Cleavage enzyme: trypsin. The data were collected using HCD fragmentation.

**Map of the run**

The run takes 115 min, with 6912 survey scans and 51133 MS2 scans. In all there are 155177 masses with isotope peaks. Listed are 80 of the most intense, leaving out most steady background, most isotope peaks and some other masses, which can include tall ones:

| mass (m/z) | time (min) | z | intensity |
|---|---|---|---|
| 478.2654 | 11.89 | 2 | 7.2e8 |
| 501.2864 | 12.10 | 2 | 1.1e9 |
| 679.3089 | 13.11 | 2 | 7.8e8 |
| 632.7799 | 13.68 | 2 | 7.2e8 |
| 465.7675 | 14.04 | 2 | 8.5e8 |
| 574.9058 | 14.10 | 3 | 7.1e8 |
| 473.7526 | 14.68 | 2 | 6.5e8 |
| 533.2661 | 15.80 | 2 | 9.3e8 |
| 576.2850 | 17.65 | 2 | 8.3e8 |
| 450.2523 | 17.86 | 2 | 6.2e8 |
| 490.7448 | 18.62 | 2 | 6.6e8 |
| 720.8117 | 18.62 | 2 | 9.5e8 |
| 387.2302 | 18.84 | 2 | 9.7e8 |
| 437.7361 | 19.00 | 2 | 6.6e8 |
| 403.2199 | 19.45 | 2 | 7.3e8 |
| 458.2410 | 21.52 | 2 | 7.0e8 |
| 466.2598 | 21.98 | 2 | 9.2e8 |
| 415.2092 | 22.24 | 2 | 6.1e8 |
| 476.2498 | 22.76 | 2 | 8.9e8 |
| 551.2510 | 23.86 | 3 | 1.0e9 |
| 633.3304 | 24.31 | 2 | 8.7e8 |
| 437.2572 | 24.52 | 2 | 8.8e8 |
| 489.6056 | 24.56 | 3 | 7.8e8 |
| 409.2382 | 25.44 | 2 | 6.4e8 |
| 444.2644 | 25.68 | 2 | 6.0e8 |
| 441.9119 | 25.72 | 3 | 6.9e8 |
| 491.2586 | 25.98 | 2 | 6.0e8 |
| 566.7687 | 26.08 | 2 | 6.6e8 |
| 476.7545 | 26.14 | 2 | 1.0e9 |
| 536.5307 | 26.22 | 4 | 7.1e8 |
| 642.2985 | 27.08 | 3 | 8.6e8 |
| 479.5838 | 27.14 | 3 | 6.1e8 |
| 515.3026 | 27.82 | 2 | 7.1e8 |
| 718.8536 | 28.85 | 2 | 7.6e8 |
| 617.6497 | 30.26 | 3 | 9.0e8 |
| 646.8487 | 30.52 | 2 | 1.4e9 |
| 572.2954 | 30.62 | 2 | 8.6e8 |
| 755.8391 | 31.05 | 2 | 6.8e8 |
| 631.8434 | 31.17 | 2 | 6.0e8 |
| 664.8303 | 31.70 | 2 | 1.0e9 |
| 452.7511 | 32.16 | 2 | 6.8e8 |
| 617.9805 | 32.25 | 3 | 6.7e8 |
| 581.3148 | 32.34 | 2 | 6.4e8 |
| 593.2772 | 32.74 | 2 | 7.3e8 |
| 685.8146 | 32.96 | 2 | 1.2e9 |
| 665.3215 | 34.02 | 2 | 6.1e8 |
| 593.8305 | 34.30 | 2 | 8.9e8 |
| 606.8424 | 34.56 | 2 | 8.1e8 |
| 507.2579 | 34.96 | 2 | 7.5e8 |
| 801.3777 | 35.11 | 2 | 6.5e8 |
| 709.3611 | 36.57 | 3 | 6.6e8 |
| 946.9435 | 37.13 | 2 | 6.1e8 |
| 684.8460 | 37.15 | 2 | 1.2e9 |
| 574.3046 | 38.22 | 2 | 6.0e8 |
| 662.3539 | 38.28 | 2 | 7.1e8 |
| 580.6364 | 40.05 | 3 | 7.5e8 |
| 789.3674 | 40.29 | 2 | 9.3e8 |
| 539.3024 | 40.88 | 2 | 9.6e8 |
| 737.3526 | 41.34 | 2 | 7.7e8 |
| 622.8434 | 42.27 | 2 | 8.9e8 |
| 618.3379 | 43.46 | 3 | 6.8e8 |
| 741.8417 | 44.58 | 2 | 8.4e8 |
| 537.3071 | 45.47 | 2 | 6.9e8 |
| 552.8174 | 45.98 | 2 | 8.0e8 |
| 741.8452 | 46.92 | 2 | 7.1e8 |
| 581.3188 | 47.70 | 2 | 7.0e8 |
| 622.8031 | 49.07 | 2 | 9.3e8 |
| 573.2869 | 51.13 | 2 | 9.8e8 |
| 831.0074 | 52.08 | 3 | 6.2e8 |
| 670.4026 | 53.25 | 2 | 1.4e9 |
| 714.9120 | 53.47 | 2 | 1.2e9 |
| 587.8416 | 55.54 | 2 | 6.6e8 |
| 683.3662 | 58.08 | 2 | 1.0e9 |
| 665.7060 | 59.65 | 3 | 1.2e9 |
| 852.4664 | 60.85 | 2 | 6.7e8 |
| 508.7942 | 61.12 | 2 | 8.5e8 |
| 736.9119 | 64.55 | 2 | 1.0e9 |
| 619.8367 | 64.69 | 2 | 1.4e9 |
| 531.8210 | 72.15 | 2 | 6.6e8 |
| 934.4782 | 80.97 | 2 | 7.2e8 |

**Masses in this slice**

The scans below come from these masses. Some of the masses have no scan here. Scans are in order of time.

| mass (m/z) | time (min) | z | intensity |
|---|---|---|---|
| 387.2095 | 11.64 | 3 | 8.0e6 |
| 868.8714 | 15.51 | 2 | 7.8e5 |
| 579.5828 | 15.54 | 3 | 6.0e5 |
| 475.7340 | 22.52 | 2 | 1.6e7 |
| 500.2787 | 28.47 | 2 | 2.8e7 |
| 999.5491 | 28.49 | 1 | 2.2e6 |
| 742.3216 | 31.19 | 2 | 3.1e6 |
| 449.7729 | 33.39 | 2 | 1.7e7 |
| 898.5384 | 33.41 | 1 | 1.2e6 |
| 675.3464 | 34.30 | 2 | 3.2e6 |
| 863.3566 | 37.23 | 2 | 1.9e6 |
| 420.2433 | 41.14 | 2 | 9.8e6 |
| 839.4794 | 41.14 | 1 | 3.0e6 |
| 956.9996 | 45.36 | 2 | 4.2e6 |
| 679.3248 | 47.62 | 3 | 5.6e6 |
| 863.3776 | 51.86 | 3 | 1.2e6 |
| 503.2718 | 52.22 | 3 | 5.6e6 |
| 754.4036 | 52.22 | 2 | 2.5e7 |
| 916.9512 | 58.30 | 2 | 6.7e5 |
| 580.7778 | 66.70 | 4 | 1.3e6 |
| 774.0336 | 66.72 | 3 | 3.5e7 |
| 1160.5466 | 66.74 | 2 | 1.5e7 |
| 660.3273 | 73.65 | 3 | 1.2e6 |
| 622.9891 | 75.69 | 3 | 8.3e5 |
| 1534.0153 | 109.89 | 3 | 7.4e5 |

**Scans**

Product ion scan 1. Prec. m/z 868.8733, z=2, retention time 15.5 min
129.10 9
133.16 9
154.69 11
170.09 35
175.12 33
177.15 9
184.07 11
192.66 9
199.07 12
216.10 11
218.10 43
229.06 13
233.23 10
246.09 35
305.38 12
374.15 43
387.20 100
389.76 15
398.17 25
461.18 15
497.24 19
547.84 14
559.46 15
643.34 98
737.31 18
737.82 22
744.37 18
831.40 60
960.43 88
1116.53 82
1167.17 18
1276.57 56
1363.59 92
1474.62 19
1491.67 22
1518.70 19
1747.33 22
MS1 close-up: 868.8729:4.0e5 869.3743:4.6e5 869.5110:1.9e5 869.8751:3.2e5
Match: NMQSC[Carbamidomethyl]GVESTQQPDR
Confidence in the match: 99%
Fragment ions: y1 = 175.12, internal QS = 216.10, a2 = 218.10, b2-NH3 = 229.06, b2 = 246.09, b3 = 374.15, y3 = 387.20, b4 = 461.18, y13-NH3^2+ = 737.82, y6 = 744.37, y7 = 831.40, y8 = 960.43, y10 = 1116.53, y11 = 1276.57, y12 = 1363.59, y13-NH3 = 1474.62, y13 = 1491.67

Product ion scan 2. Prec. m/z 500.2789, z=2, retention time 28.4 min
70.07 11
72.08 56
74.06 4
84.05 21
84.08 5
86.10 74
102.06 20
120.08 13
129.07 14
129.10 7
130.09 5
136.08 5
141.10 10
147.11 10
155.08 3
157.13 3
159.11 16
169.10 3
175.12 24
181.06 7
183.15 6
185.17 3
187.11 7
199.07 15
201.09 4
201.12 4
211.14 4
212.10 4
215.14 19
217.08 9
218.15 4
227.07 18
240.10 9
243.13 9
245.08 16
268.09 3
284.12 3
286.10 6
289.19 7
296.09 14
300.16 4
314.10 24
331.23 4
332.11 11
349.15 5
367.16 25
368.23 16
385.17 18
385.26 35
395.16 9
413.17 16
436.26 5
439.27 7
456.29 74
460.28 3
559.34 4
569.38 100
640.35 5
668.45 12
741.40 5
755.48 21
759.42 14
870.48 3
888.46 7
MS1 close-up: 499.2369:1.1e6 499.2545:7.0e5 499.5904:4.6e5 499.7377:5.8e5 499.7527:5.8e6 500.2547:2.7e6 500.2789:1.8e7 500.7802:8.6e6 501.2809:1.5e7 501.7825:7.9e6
Match: EDSVIAPIR
Confidence in the match: 99%
Fragment ions: Imm-P = 70.07, Imm-V = 72.08, Imm-E-H2O = 84.05, Imm-L/I = 86.10, a1 = 102.06, internal AP-CO = 141.10, internal SV-CO = 159.11, internal AP = 169.10, y1 = 175.12, internal PI-CO = 183.15, internal SV = 187.11, internal PI = 211.14, a2 = 217.08, b2-H2O = 227.07, b2 = 245.08, b3-H2O = 314.10, b3 = 332.11, y3-NH3 = 368.23, y3 = 385.26, b4-H2O = 413.17, y4-NH3 = 439.27, y4 = 456.29, y5 = 569.38, y6 = 668.45, y7 = 755.48
Likely co-fragmented peptide: EQTGFFAAK (2+, m/z 499.75): y1 = 147.11, y2 = 218.15, y3 = 289.19, y4 = 436.26, y6 = 640.35, y7 = 741.40

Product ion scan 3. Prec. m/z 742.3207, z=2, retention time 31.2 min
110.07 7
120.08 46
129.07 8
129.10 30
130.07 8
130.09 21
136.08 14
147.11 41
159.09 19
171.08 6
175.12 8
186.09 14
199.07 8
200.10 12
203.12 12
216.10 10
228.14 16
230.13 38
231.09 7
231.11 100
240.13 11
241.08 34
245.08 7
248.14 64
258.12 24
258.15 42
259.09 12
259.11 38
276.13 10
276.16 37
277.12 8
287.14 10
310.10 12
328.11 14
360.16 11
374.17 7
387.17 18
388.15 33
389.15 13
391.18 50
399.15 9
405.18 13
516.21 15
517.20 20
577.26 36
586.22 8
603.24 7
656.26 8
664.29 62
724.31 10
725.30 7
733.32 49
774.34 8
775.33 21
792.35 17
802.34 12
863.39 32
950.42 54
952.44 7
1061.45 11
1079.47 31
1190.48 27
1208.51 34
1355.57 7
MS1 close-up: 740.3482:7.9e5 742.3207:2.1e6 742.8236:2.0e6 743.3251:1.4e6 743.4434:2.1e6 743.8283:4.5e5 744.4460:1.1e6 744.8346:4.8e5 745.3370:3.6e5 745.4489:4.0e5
Match: QFEESAQSWDEK
Confidence in the match: 99%
Fragment ions: Imm-F = 120.08, y1-H2O = 129.10, y1-NH3 = 130.09, y1 = 147.11, Imm-W = 159.09, internal AQ = 200.10, internal QS = 216.10, internal DE = 245.08, a2 = 248.14, b2-H2O = 258.12, y2-H2O = 258.15, b2-NH3 = 259.11, b2 = 276.13, y2 = 276.16, internal FE = 277.12, internal SAQ = 287.14, internal SAQS = 374.17, b3-H2O = 387.17, b3-NH3 = 388.15, internal SWD = 389.15, y3 = 391.18, b3 = 405.18, b4-H2O = 516.21, b4-NH3 = 517.20, y4 = 577.26, b5-H2O = 603.24, y5 = 664.29, precursor-H2O^2+ = 733.32, y6-H2O = 774.34, y6-NH3 = 775.33, y6 = 792.35, b7-H2O = 802.34, y7 = 863.39, y8 = 950.42, y9-H2O = 1061.45, y9 = 1079.47, b10-H2O = 1190.48, y10 = 1208.51, y11 = 1355.57

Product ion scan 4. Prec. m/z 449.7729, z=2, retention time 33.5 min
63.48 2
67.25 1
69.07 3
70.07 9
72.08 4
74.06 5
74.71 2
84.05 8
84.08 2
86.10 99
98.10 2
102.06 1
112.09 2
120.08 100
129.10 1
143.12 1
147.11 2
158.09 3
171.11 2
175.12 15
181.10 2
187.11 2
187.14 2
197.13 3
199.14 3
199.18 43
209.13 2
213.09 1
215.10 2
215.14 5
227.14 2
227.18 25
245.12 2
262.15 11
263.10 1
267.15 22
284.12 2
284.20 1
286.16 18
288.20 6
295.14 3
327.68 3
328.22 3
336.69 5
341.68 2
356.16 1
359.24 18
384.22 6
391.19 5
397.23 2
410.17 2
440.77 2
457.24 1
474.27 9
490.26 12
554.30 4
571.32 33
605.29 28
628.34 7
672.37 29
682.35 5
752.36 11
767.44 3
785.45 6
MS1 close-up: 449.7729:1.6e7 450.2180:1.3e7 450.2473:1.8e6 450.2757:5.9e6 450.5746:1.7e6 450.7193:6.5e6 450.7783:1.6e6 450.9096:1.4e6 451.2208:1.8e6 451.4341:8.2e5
Match: ILTPDALR
Confidence in the match: 99%
Fragment ions: Imm-P = 70.07, Imm-T = 74.06, Imm-L/I = 86.10, Imm-R-NH3 = 112.09, y1-NH3 = 158.09, y1 = 175.12, internal LT-CO = 187.14, internal LT-H2O = 197.13, a2 = 199.18, internal PD = 213.09, internal LT = 215.14, b2 = 227.18, internal PDA = 284.12, y5^2+ = 286.16, y2 = 288.20, y6-H2O^2+ = 327.68, b3 = 328.22, y6^2+ = 336.69, y3 = 359.24, y7-H2O^2+ = 384.22, precursor-H2O^2+ = 440.77, y4-NH3 = 457.24, y4 = 474.27, y5-NH3 = 554.30, y5 = 571.32, y6 = 672.37, y7-H2O = 767.44, y7 = 785.45
Likely co-fragmented peptide: FFDVESR (2+, m/z 450.22): y2 = 262.15, b2 = 295.14, y3 = 391.19, b3 = 410.17, y4 = 490.26, y5 = 605.29, y6 = 752.36

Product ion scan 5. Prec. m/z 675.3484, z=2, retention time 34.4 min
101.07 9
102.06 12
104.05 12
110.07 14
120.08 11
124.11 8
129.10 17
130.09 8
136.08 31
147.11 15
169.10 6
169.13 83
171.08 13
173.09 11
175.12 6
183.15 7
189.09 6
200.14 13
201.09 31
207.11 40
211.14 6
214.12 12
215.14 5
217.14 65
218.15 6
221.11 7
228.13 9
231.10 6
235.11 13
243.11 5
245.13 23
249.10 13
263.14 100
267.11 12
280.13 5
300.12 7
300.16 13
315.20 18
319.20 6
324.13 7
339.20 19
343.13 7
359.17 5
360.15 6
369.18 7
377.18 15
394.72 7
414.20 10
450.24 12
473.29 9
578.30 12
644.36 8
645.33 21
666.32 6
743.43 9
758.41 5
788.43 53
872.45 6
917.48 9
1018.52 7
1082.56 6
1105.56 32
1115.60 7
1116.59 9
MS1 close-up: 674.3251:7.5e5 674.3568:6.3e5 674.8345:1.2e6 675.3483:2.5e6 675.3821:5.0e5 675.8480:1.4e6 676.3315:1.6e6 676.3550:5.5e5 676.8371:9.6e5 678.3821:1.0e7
Match: LMSTEPIQMTAK
Confidence in the match: 99%
Fragment ions: Imm-Q = 101.07, Imm-E = 102.06, Imm-M = 104.05, y1-H2O = 129.10, y1-NH3 = 130.09, y1 = 147.11, y2-H2O = 200.14, a2 = 217.14, y2 = 218.15, b2 = 245.13, y3 = 319.20, internal PIQ = 339.20, y7^2+ = 394.72, y4 = 450.24, y5 = 578.30, y7 = 788.43, y8 = 917.48, y9 = 1018.52, y10 = 1105.56

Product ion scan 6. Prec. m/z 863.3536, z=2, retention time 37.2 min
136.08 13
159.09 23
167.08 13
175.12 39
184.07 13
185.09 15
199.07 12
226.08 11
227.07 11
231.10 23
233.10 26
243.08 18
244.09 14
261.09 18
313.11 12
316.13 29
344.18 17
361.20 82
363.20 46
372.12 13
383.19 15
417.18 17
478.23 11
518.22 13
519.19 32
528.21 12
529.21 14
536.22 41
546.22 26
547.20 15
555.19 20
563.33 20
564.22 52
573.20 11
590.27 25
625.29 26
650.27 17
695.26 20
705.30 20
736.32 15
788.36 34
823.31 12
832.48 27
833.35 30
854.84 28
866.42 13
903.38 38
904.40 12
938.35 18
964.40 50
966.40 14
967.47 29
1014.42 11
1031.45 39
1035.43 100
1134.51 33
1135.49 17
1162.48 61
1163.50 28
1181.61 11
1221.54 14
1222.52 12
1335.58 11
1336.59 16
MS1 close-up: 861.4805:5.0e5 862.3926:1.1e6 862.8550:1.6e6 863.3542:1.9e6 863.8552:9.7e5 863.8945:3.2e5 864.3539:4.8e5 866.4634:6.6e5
Match: TN[Ammonia-loss]GNGHMQDYFDSTR
Confidence in the match: 60%
Other possibilities: TNGN[Ammonia-loss]GHMQDYFDSTR - 10%
Too few site-determining ions to place the modification firmly.
Fragment ions under the best match: Imm-Y = 136.08, y1 = 175.12, b2 = 199.07, y3 = 363.20, y4 = 478.23, a6 = 536.22, b6-NH3 = 547.20, b6 = 564.22, y5 = 625.29, y10^2+ = 650.27, b7 = 695.26, y6 = 788.36, b8 = 823.31, precursor-NH3^2+ = 854.84, y7 = 903.38, b9 = 938.35, y8-NH3 = 1014.42, y8 = 1031.45, y9 = 1162.48

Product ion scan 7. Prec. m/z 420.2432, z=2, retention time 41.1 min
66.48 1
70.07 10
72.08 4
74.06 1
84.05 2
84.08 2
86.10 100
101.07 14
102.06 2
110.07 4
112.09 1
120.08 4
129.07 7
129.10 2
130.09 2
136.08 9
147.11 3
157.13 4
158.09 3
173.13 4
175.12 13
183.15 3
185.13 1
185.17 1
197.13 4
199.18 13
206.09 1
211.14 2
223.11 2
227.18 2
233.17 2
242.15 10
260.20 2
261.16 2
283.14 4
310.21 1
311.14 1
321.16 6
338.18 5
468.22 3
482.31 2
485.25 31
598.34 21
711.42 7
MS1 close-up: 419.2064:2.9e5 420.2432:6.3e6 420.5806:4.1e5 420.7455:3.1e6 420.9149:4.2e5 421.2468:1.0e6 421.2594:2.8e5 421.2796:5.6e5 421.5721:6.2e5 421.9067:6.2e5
Match: GALIFYR
Confidence in the match: 99%
Fragment ions: Imm-L/I = 86.10, a2 = 101.07, Imm-R-NH3 = 112.09, Imm-F = 120.08, b2 = 129.07, Imm-Y = 136.08, internal AL-CO = 157.13, y1-NH3 = 158.09, y1 = 175.12, internal AL = 185.13, internal LI-CO = 199.18, internal LI = 227.18, internal IF-CO = 233.17, b3 = 242.15, internal IF = 261.16, internal FY-CO = 283.14, internal FY = 311.14, y2-NH3 = 321.16, y2 = 338.18, y3-NH3 = 468.22, y3 = 485.25, y4 = 598.34, y5 = 711.42

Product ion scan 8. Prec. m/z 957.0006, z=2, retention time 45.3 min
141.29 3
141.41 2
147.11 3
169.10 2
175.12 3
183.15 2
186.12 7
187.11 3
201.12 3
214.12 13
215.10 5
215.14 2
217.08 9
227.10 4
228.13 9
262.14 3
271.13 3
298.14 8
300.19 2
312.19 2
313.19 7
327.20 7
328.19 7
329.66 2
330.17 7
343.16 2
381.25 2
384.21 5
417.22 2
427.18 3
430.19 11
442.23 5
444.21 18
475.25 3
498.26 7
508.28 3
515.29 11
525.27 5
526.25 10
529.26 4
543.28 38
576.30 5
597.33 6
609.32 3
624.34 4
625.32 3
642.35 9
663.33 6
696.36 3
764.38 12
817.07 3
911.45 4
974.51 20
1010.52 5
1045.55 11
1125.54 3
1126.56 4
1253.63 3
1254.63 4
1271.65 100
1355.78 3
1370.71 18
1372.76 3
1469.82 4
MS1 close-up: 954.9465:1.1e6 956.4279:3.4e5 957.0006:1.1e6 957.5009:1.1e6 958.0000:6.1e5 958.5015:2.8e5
Match: TDINVVPEAPITSTNVDK
Confidence in the match: 99%
Fragment ions: y1 = 147.11, internal AP = 169.10, internal NV-CO = 186.12, internal VD-CO = 187.11, internal NV = 214.12, internal VD = 215.10, internal IT = 215.14, b2 = 217.08, internal PE = 227.10, internal IN = 228.13, y2 = 262.14, internal PEA = 298.14, internal PIT = 312.19, internal NVV = 313.19, internal INV = 327.20, b3 = 330.17, internal DIN = 343.16, b4-NH3 = 427.18, internal TNVD = 430.19, internal DINV = 442.23, b4 = 444.21, y4 = 475.25, internal PEAPI = 508.28, a5 = 515.29, b5-H2O = 525.27, b5-NH3 = 526.25, b5 = 543.28, y5 = 576.30, internal PEAPIT = 609.32, b6-H2O = 624.34, b6-NH3 = 625.32, b6 = 642.35, y6 = 663.33, y7 = 764.38, y9 = 974.51, y10 = 1045.55, y12-H2O = 1253.63, y12-NH3 = 1254.63, y12 = 1271.65, y13 = 1370.71

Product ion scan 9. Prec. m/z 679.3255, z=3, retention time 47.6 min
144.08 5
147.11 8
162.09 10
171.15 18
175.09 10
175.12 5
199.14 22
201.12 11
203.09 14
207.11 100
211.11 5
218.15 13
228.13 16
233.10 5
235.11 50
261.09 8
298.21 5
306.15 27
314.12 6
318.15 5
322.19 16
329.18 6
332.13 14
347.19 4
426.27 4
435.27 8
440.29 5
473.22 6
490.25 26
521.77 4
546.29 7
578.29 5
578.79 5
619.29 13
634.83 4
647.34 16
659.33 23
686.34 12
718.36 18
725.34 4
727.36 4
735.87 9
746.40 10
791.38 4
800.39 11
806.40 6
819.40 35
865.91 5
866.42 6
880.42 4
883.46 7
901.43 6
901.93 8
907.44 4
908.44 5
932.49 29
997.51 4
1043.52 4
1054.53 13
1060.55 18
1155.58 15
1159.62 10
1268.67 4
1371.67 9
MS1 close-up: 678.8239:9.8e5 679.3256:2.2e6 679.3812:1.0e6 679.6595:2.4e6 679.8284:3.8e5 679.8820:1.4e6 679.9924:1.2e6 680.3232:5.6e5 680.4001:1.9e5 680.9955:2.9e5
Match: SFAMEVCLTGNHVTAQEAK
Confidence in the match: 99%
Fragment ions: y1 = 147.11, internal AM-CO = 175.09, y2-NH3 = 201.12, internal AM = 203.09, a2 = 207.11, y2 = 218.15, internal ME-CO = 233.10, b2 = 235.11, internal ME = 261.09, b3 = 306.15, internal AME-H2O = 314.12, internal CLT = 318.15, y3-H2O = 329.18, internal AME = 332.13, y3 = 347.19, y5 = 546.29, y11^2+ = 578.29, y11^2+ iso1 = 578.79, y12^2+ = 634.83, y6 = 647.34, y13^2+ = 686.34, y14-NH3^2+ = 727.36, y14^2+ = 735.87, y7 = 746.40, y15-H2O^2+ = 791.38, y15^2+ = 800.39, y16^2+ = 865.91, y16^2+ iso1 = 866.42, y8 = 883.46, y17^2+ = 901.43, y17^2+ iso1 = 901.93, y9 = 997.51, y10 = 1054.53, y11 = 1155.58, y12 = 1268.67, y13 = 1371.67

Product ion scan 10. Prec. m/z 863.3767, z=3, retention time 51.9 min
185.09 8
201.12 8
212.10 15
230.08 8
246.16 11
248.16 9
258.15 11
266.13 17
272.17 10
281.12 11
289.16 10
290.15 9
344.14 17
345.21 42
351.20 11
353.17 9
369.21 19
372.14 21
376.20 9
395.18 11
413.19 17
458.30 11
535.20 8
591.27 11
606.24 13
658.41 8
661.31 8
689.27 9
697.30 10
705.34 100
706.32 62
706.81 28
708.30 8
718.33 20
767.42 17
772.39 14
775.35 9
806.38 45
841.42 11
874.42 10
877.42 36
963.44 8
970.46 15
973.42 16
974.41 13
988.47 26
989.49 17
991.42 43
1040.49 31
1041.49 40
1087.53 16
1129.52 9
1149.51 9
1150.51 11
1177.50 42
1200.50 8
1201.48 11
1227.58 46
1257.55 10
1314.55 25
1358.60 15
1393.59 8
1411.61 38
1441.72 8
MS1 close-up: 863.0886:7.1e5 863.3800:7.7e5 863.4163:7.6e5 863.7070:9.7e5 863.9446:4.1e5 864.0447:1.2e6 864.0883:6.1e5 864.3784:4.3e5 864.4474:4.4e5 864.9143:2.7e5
Match: HQFFTNSEWPGGC[Carbamidomethyl]YATPTMSGGR
Confidence in the match: 99%
Fragment ions: internal PGG = 212.10, b2 = 266.13, y3 = 289.16, y7^2+ = 353.17, internal PGGC[Carbamidomethyl] = 372.14, y4 = 376.20, b3-H2O = 395.18, b3 = 413.19, internal PGGC[Carbamidomethyl]Y = 535.20, b5 = 661.31, y14-H2O^2+ = 697.30, y7 = 705.34, b6 = 775.35, y8 = 806.38, y9 = 877.42, b8-H2O = 973.42, b8-NH3 = 974.41, b8 = 991.42, y10 = 1040.49, y10 iso1 = 1041.49, a9 = 1149.51, a9 iso1 = 1150.51, b9 = 1177.50, y13 = 1314.55, y14-H2O = 1393.59, y14 = 1411.61
Likely co-fragmented peptide: LNHLAAFVNDGC[Carbamidomethyl]SAQDSESLLPTK (3+, m/z 863.09): y2 = 248.16, y3 = 345.21, y4 = 458.30, y6 = 658.41, b7 = 767.42

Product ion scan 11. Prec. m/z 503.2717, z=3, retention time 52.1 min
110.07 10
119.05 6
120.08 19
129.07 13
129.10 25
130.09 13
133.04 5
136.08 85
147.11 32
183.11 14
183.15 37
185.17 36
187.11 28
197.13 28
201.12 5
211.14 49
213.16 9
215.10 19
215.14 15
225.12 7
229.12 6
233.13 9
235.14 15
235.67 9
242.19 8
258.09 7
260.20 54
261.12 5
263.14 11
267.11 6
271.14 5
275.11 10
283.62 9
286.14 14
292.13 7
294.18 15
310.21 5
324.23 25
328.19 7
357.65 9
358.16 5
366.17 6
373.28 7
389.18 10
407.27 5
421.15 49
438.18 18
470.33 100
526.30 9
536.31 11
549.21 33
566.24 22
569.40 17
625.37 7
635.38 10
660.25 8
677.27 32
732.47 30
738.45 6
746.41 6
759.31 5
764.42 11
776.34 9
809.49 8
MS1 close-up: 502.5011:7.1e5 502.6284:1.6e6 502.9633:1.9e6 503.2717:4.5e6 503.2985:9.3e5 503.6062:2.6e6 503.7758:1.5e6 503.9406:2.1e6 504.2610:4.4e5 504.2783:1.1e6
Match: C[Carbamidomethyl]PYQQVYVPILK
Confidence in the match: 99%
Fragment ions: y1-H2O = 129.10, y1-NH3 = 130.09, a1 = 133.04, Imm-Y = 136.08, y1 = 147.11, internal PI-CO = 183.15, internal VP = 197.13, internal PI = 211.14, internal VY-CO = 235.14, y4^2+ = 235.67, y2-H2O = 242.19, b2 = 258.09, y2 = 260.20, internal VY = 263.14, internal YQ = 292.13, internal VPI = 310.21, internal PIL = 324.23, y3 = 373.28, internal PYQ = 389.18, b3 = 421.15, y4 = 470.33, b4 = 549.21, y5 = 569.40, b5-NH3 = 660.25, b5 = 677.27, y6 = 732.47, b6-NH3 = 759.31, b6 = 776.34

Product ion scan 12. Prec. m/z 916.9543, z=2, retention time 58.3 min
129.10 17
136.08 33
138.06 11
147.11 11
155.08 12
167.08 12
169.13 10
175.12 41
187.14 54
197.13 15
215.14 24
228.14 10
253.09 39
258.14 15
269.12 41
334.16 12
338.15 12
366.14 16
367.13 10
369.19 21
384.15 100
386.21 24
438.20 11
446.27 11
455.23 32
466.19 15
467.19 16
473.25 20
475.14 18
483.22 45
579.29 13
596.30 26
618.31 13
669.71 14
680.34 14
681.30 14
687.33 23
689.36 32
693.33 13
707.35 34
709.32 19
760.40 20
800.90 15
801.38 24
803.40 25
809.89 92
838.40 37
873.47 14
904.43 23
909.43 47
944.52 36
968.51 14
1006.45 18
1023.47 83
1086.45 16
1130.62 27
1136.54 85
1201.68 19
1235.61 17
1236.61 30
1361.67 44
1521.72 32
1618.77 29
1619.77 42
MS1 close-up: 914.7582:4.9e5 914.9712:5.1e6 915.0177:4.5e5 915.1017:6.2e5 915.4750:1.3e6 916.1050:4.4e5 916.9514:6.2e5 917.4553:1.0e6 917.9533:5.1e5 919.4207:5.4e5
Match: TLPGNDVINAMSFSPNR
Confidence in the match: 99%
Fragment ions: internal PG = 155.08, y1 = 175.12, a2 = 187.14, b2-H2O = 197.13, b2 = 215.14, internal IN = 228.14, internal PGN = 269.12, y3-NH3 = 369.19, internal PGND = 384.15, y3 = 386.21, y4 = 473.25, internal PGNDV = 483.22, internal PGNDVI = 596.30, y11^2+ = 618.31, b7-NH3 = 680.34, y6 = 707.35, y15-H2O^2+ = 800.90, y15-NH3^2+ = 801.38, y15^2+ = 809.89, y7 = 838.40, y8 = 909.43, y9-NH3 = 1006.45, y9 = 1023.47, y10 = 1136.54, y11 = 1235.61, y14 = 1521.72, y15 = 1618.77, y15 iso1 = 1619.77

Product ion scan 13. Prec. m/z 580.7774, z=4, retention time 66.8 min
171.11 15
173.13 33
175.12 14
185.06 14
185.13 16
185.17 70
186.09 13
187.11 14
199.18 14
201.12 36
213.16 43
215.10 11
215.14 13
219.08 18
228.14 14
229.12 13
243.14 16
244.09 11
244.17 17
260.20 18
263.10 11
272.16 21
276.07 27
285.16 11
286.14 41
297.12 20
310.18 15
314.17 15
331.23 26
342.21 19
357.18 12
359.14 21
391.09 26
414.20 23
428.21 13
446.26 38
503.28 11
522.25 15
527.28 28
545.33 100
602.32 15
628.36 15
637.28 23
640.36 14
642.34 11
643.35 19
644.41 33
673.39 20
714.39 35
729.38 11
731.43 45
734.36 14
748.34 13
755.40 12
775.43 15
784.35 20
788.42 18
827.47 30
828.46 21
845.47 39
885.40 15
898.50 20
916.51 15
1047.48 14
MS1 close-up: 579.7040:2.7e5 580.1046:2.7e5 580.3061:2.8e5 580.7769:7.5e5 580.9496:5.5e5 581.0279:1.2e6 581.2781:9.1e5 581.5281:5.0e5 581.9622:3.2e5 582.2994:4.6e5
Match: VLEAGGLDC[Carbamidomethyl]DMENANSVVDALK
Confidence in the match: 99%
Fragment ions: internal GL = 171.11, internal AL = 185.13, a2 = 185.17, internal NA = 186.09, internal SV = 187.11, internal LD-CO = 201.12, b2 = 213.16, internal VD = 215.10, internal LE-CO = 215.14, internal GGL = 228.14, internal LD = 229.12, internal LE = 243.14, internal EN = 244.09, y2 = 260.20, internal DC[Carbamidomethyl] = 276.07, internal GLD = 286.14, internal LEA = 314.17, y3 = 331.23, b3 = 342.21, internal DC[Carbamidomethyl]D = 391.09, y4 = 446.26, b6 = 527.28, y5 = 545.33, y6 = 644.41, y7 = 731.43, b8 = 755.40, y8-H2O = 827.47, y8-NH3 = 828.46, y8 = 845.47, y9-H2O = 898.50, y9 = 916.51
Likely co-fragmented peptide: DGWLIGAAATFDSSSNK (3+, m/z 580.62): b3 = 359.14, y5 = 522.25, y6 = 637.28, y7 = 784.35, y8 = 885.40

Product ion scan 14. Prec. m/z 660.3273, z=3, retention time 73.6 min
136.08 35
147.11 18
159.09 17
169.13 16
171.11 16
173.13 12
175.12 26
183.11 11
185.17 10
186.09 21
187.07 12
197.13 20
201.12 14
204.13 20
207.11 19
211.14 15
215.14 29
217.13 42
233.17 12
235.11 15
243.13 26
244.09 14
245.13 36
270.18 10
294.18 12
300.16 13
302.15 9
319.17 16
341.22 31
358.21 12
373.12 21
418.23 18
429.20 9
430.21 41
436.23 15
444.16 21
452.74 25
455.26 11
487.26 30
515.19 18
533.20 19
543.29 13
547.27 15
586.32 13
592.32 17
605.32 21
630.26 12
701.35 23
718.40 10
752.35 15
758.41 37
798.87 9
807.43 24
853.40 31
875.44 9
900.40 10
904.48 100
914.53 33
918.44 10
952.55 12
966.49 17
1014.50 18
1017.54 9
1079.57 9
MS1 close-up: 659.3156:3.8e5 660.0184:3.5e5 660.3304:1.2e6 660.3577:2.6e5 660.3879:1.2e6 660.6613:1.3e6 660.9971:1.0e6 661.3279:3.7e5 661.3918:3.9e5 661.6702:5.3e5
Match: ETC[Carbamidomethyl]AAPFGQLPFLEVDGK
Confidence in the match: 99%
Fragment ions: y1 = 147.11, y2 = 204.13, internal PFG = 302.15, internal LPF = 358.21, b3-H2O = 373.12, y4 = 418.23, internal PFGQ = 430.21, b4-H2O = 444.16, y8^2+ = 452.74, internal PFLE = 487.26, b5-H2O = 515.19, b5 = 533.20, internal PFGQL = 543.29, y5 = 547.27, internal PFLEV = 586.32, b6 = 630.26, internal PFLEVD = 701.35, y7 = 807.43, y8 = 904.48

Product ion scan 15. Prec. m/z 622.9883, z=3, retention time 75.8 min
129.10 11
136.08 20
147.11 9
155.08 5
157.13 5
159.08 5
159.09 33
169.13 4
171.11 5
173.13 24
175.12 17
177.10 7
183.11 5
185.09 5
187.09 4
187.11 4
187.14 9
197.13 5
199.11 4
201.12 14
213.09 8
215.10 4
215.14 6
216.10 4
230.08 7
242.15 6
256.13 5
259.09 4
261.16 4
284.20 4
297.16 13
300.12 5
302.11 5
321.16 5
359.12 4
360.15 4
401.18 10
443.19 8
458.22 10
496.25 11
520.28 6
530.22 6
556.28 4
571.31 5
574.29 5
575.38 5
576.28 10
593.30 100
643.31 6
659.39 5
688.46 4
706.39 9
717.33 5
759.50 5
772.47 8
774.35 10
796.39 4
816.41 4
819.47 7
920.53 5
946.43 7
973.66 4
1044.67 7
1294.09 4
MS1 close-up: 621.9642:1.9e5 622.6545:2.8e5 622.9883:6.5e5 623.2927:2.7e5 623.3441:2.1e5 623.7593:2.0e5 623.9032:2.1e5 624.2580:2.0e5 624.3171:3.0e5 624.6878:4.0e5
Match: VDWVSPDFTLIPGTYR selected as M+1
Confidence in the match: 99%
Fragment ions: Imm-Y = 136.08, internal PG = 155.08, Imm-W = 159.09, y1 = 175.12, internal SP = 185.09, a2 = 187.11, internal TL-CO = 187.14, internal TL-H2O = 197.13, internal PD = 213.09, b2 = 215.10, internal TL = 215.14, internal PGT = 256.13, y5^2+ = 297.16, internal SPD = 300.12, internal DW = 302.11, y2-NH3 = 321.16, internal PDF = 360.15, b3 = 401.18, y4 = 496.25, internal PDFTL = 574.29, y5-NH3 = 576.28, y5 = 593.30, y6 = 706.39, y7 = 819.47, y8 = 920.53, b8 = 946.43

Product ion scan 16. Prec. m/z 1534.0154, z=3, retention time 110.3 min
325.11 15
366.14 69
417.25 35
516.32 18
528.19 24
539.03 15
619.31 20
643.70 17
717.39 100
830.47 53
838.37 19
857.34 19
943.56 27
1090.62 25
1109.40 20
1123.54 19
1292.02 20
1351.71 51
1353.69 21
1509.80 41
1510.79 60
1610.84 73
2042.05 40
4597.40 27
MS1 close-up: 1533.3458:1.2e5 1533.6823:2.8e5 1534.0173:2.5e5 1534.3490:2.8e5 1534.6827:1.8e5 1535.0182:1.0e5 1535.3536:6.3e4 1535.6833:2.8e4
Match: no reliable match

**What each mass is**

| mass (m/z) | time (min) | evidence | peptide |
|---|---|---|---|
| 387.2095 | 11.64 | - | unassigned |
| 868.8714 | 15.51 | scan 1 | NMQSC[Carbamidomethyl]GVESTQQPDR |
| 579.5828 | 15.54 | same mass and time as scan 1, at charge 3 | NMQSC[Carbamidomethyl]GVESTQQPDR |
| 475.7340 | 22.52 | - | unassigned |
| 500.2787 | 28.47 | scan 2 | EDSVIAPIR |
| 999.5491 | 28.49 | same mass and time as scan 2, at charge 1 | EDSVIAPIR |
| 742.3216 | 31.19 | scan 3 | QFEESAQSWDEK |
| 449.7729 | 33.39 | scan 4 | ILTPDALR |
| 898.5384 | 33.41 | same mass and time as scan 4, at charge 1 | ILTPDALR |
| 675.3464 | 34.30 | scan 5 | LMSTEPIQMTAK |
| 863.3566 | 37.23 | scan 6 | TN[Ammonia-loss]GNGHMQDYFDSTR (uncertain) |
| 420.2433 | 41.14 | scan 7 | GALIFYR |
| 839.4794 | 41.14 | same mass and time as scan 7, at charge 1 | GALIFYR |
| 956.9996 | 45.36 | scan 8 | TDINVVPEAPITSTNVDK |
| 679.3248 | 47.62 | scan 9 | SFAMEVCLTGNHVTAQEAK |
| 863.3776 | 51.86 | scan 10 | HQFFTNSEWPGGC[Carbamidomethyl]YATPTMSGGR |
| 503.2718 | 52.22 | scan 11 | C[Carbamidomethyl]PYQQVYVPILK |
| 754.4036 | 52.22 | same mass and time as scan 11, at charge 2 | C[Carbamidomethyl]PYQQVYVPILK |
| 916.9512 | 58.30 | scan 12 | TLPGNDVINAMSFSPNR |
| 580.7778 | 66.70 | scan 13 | VLEAGGLDC[Carbamidomethyl]DMENANSVVDALK |
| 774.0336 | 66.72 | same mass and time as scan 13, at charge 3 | VLEAGGLDC[Carbamidomethyl]DMENANSVVDALK |
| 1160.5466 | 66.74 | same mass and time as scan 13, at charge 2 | VLEAGGLDC[Carbamidomethyl]DMENANSVVDALK |
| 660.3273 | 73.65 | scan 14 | ETC[Carbamidomethyl]AAPFGQLPFLEVDGK |
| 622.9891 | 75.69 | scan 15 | VDWVSPDFTLIPGTYR selected as M+1 |
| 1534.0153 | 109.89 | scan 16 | unassigned |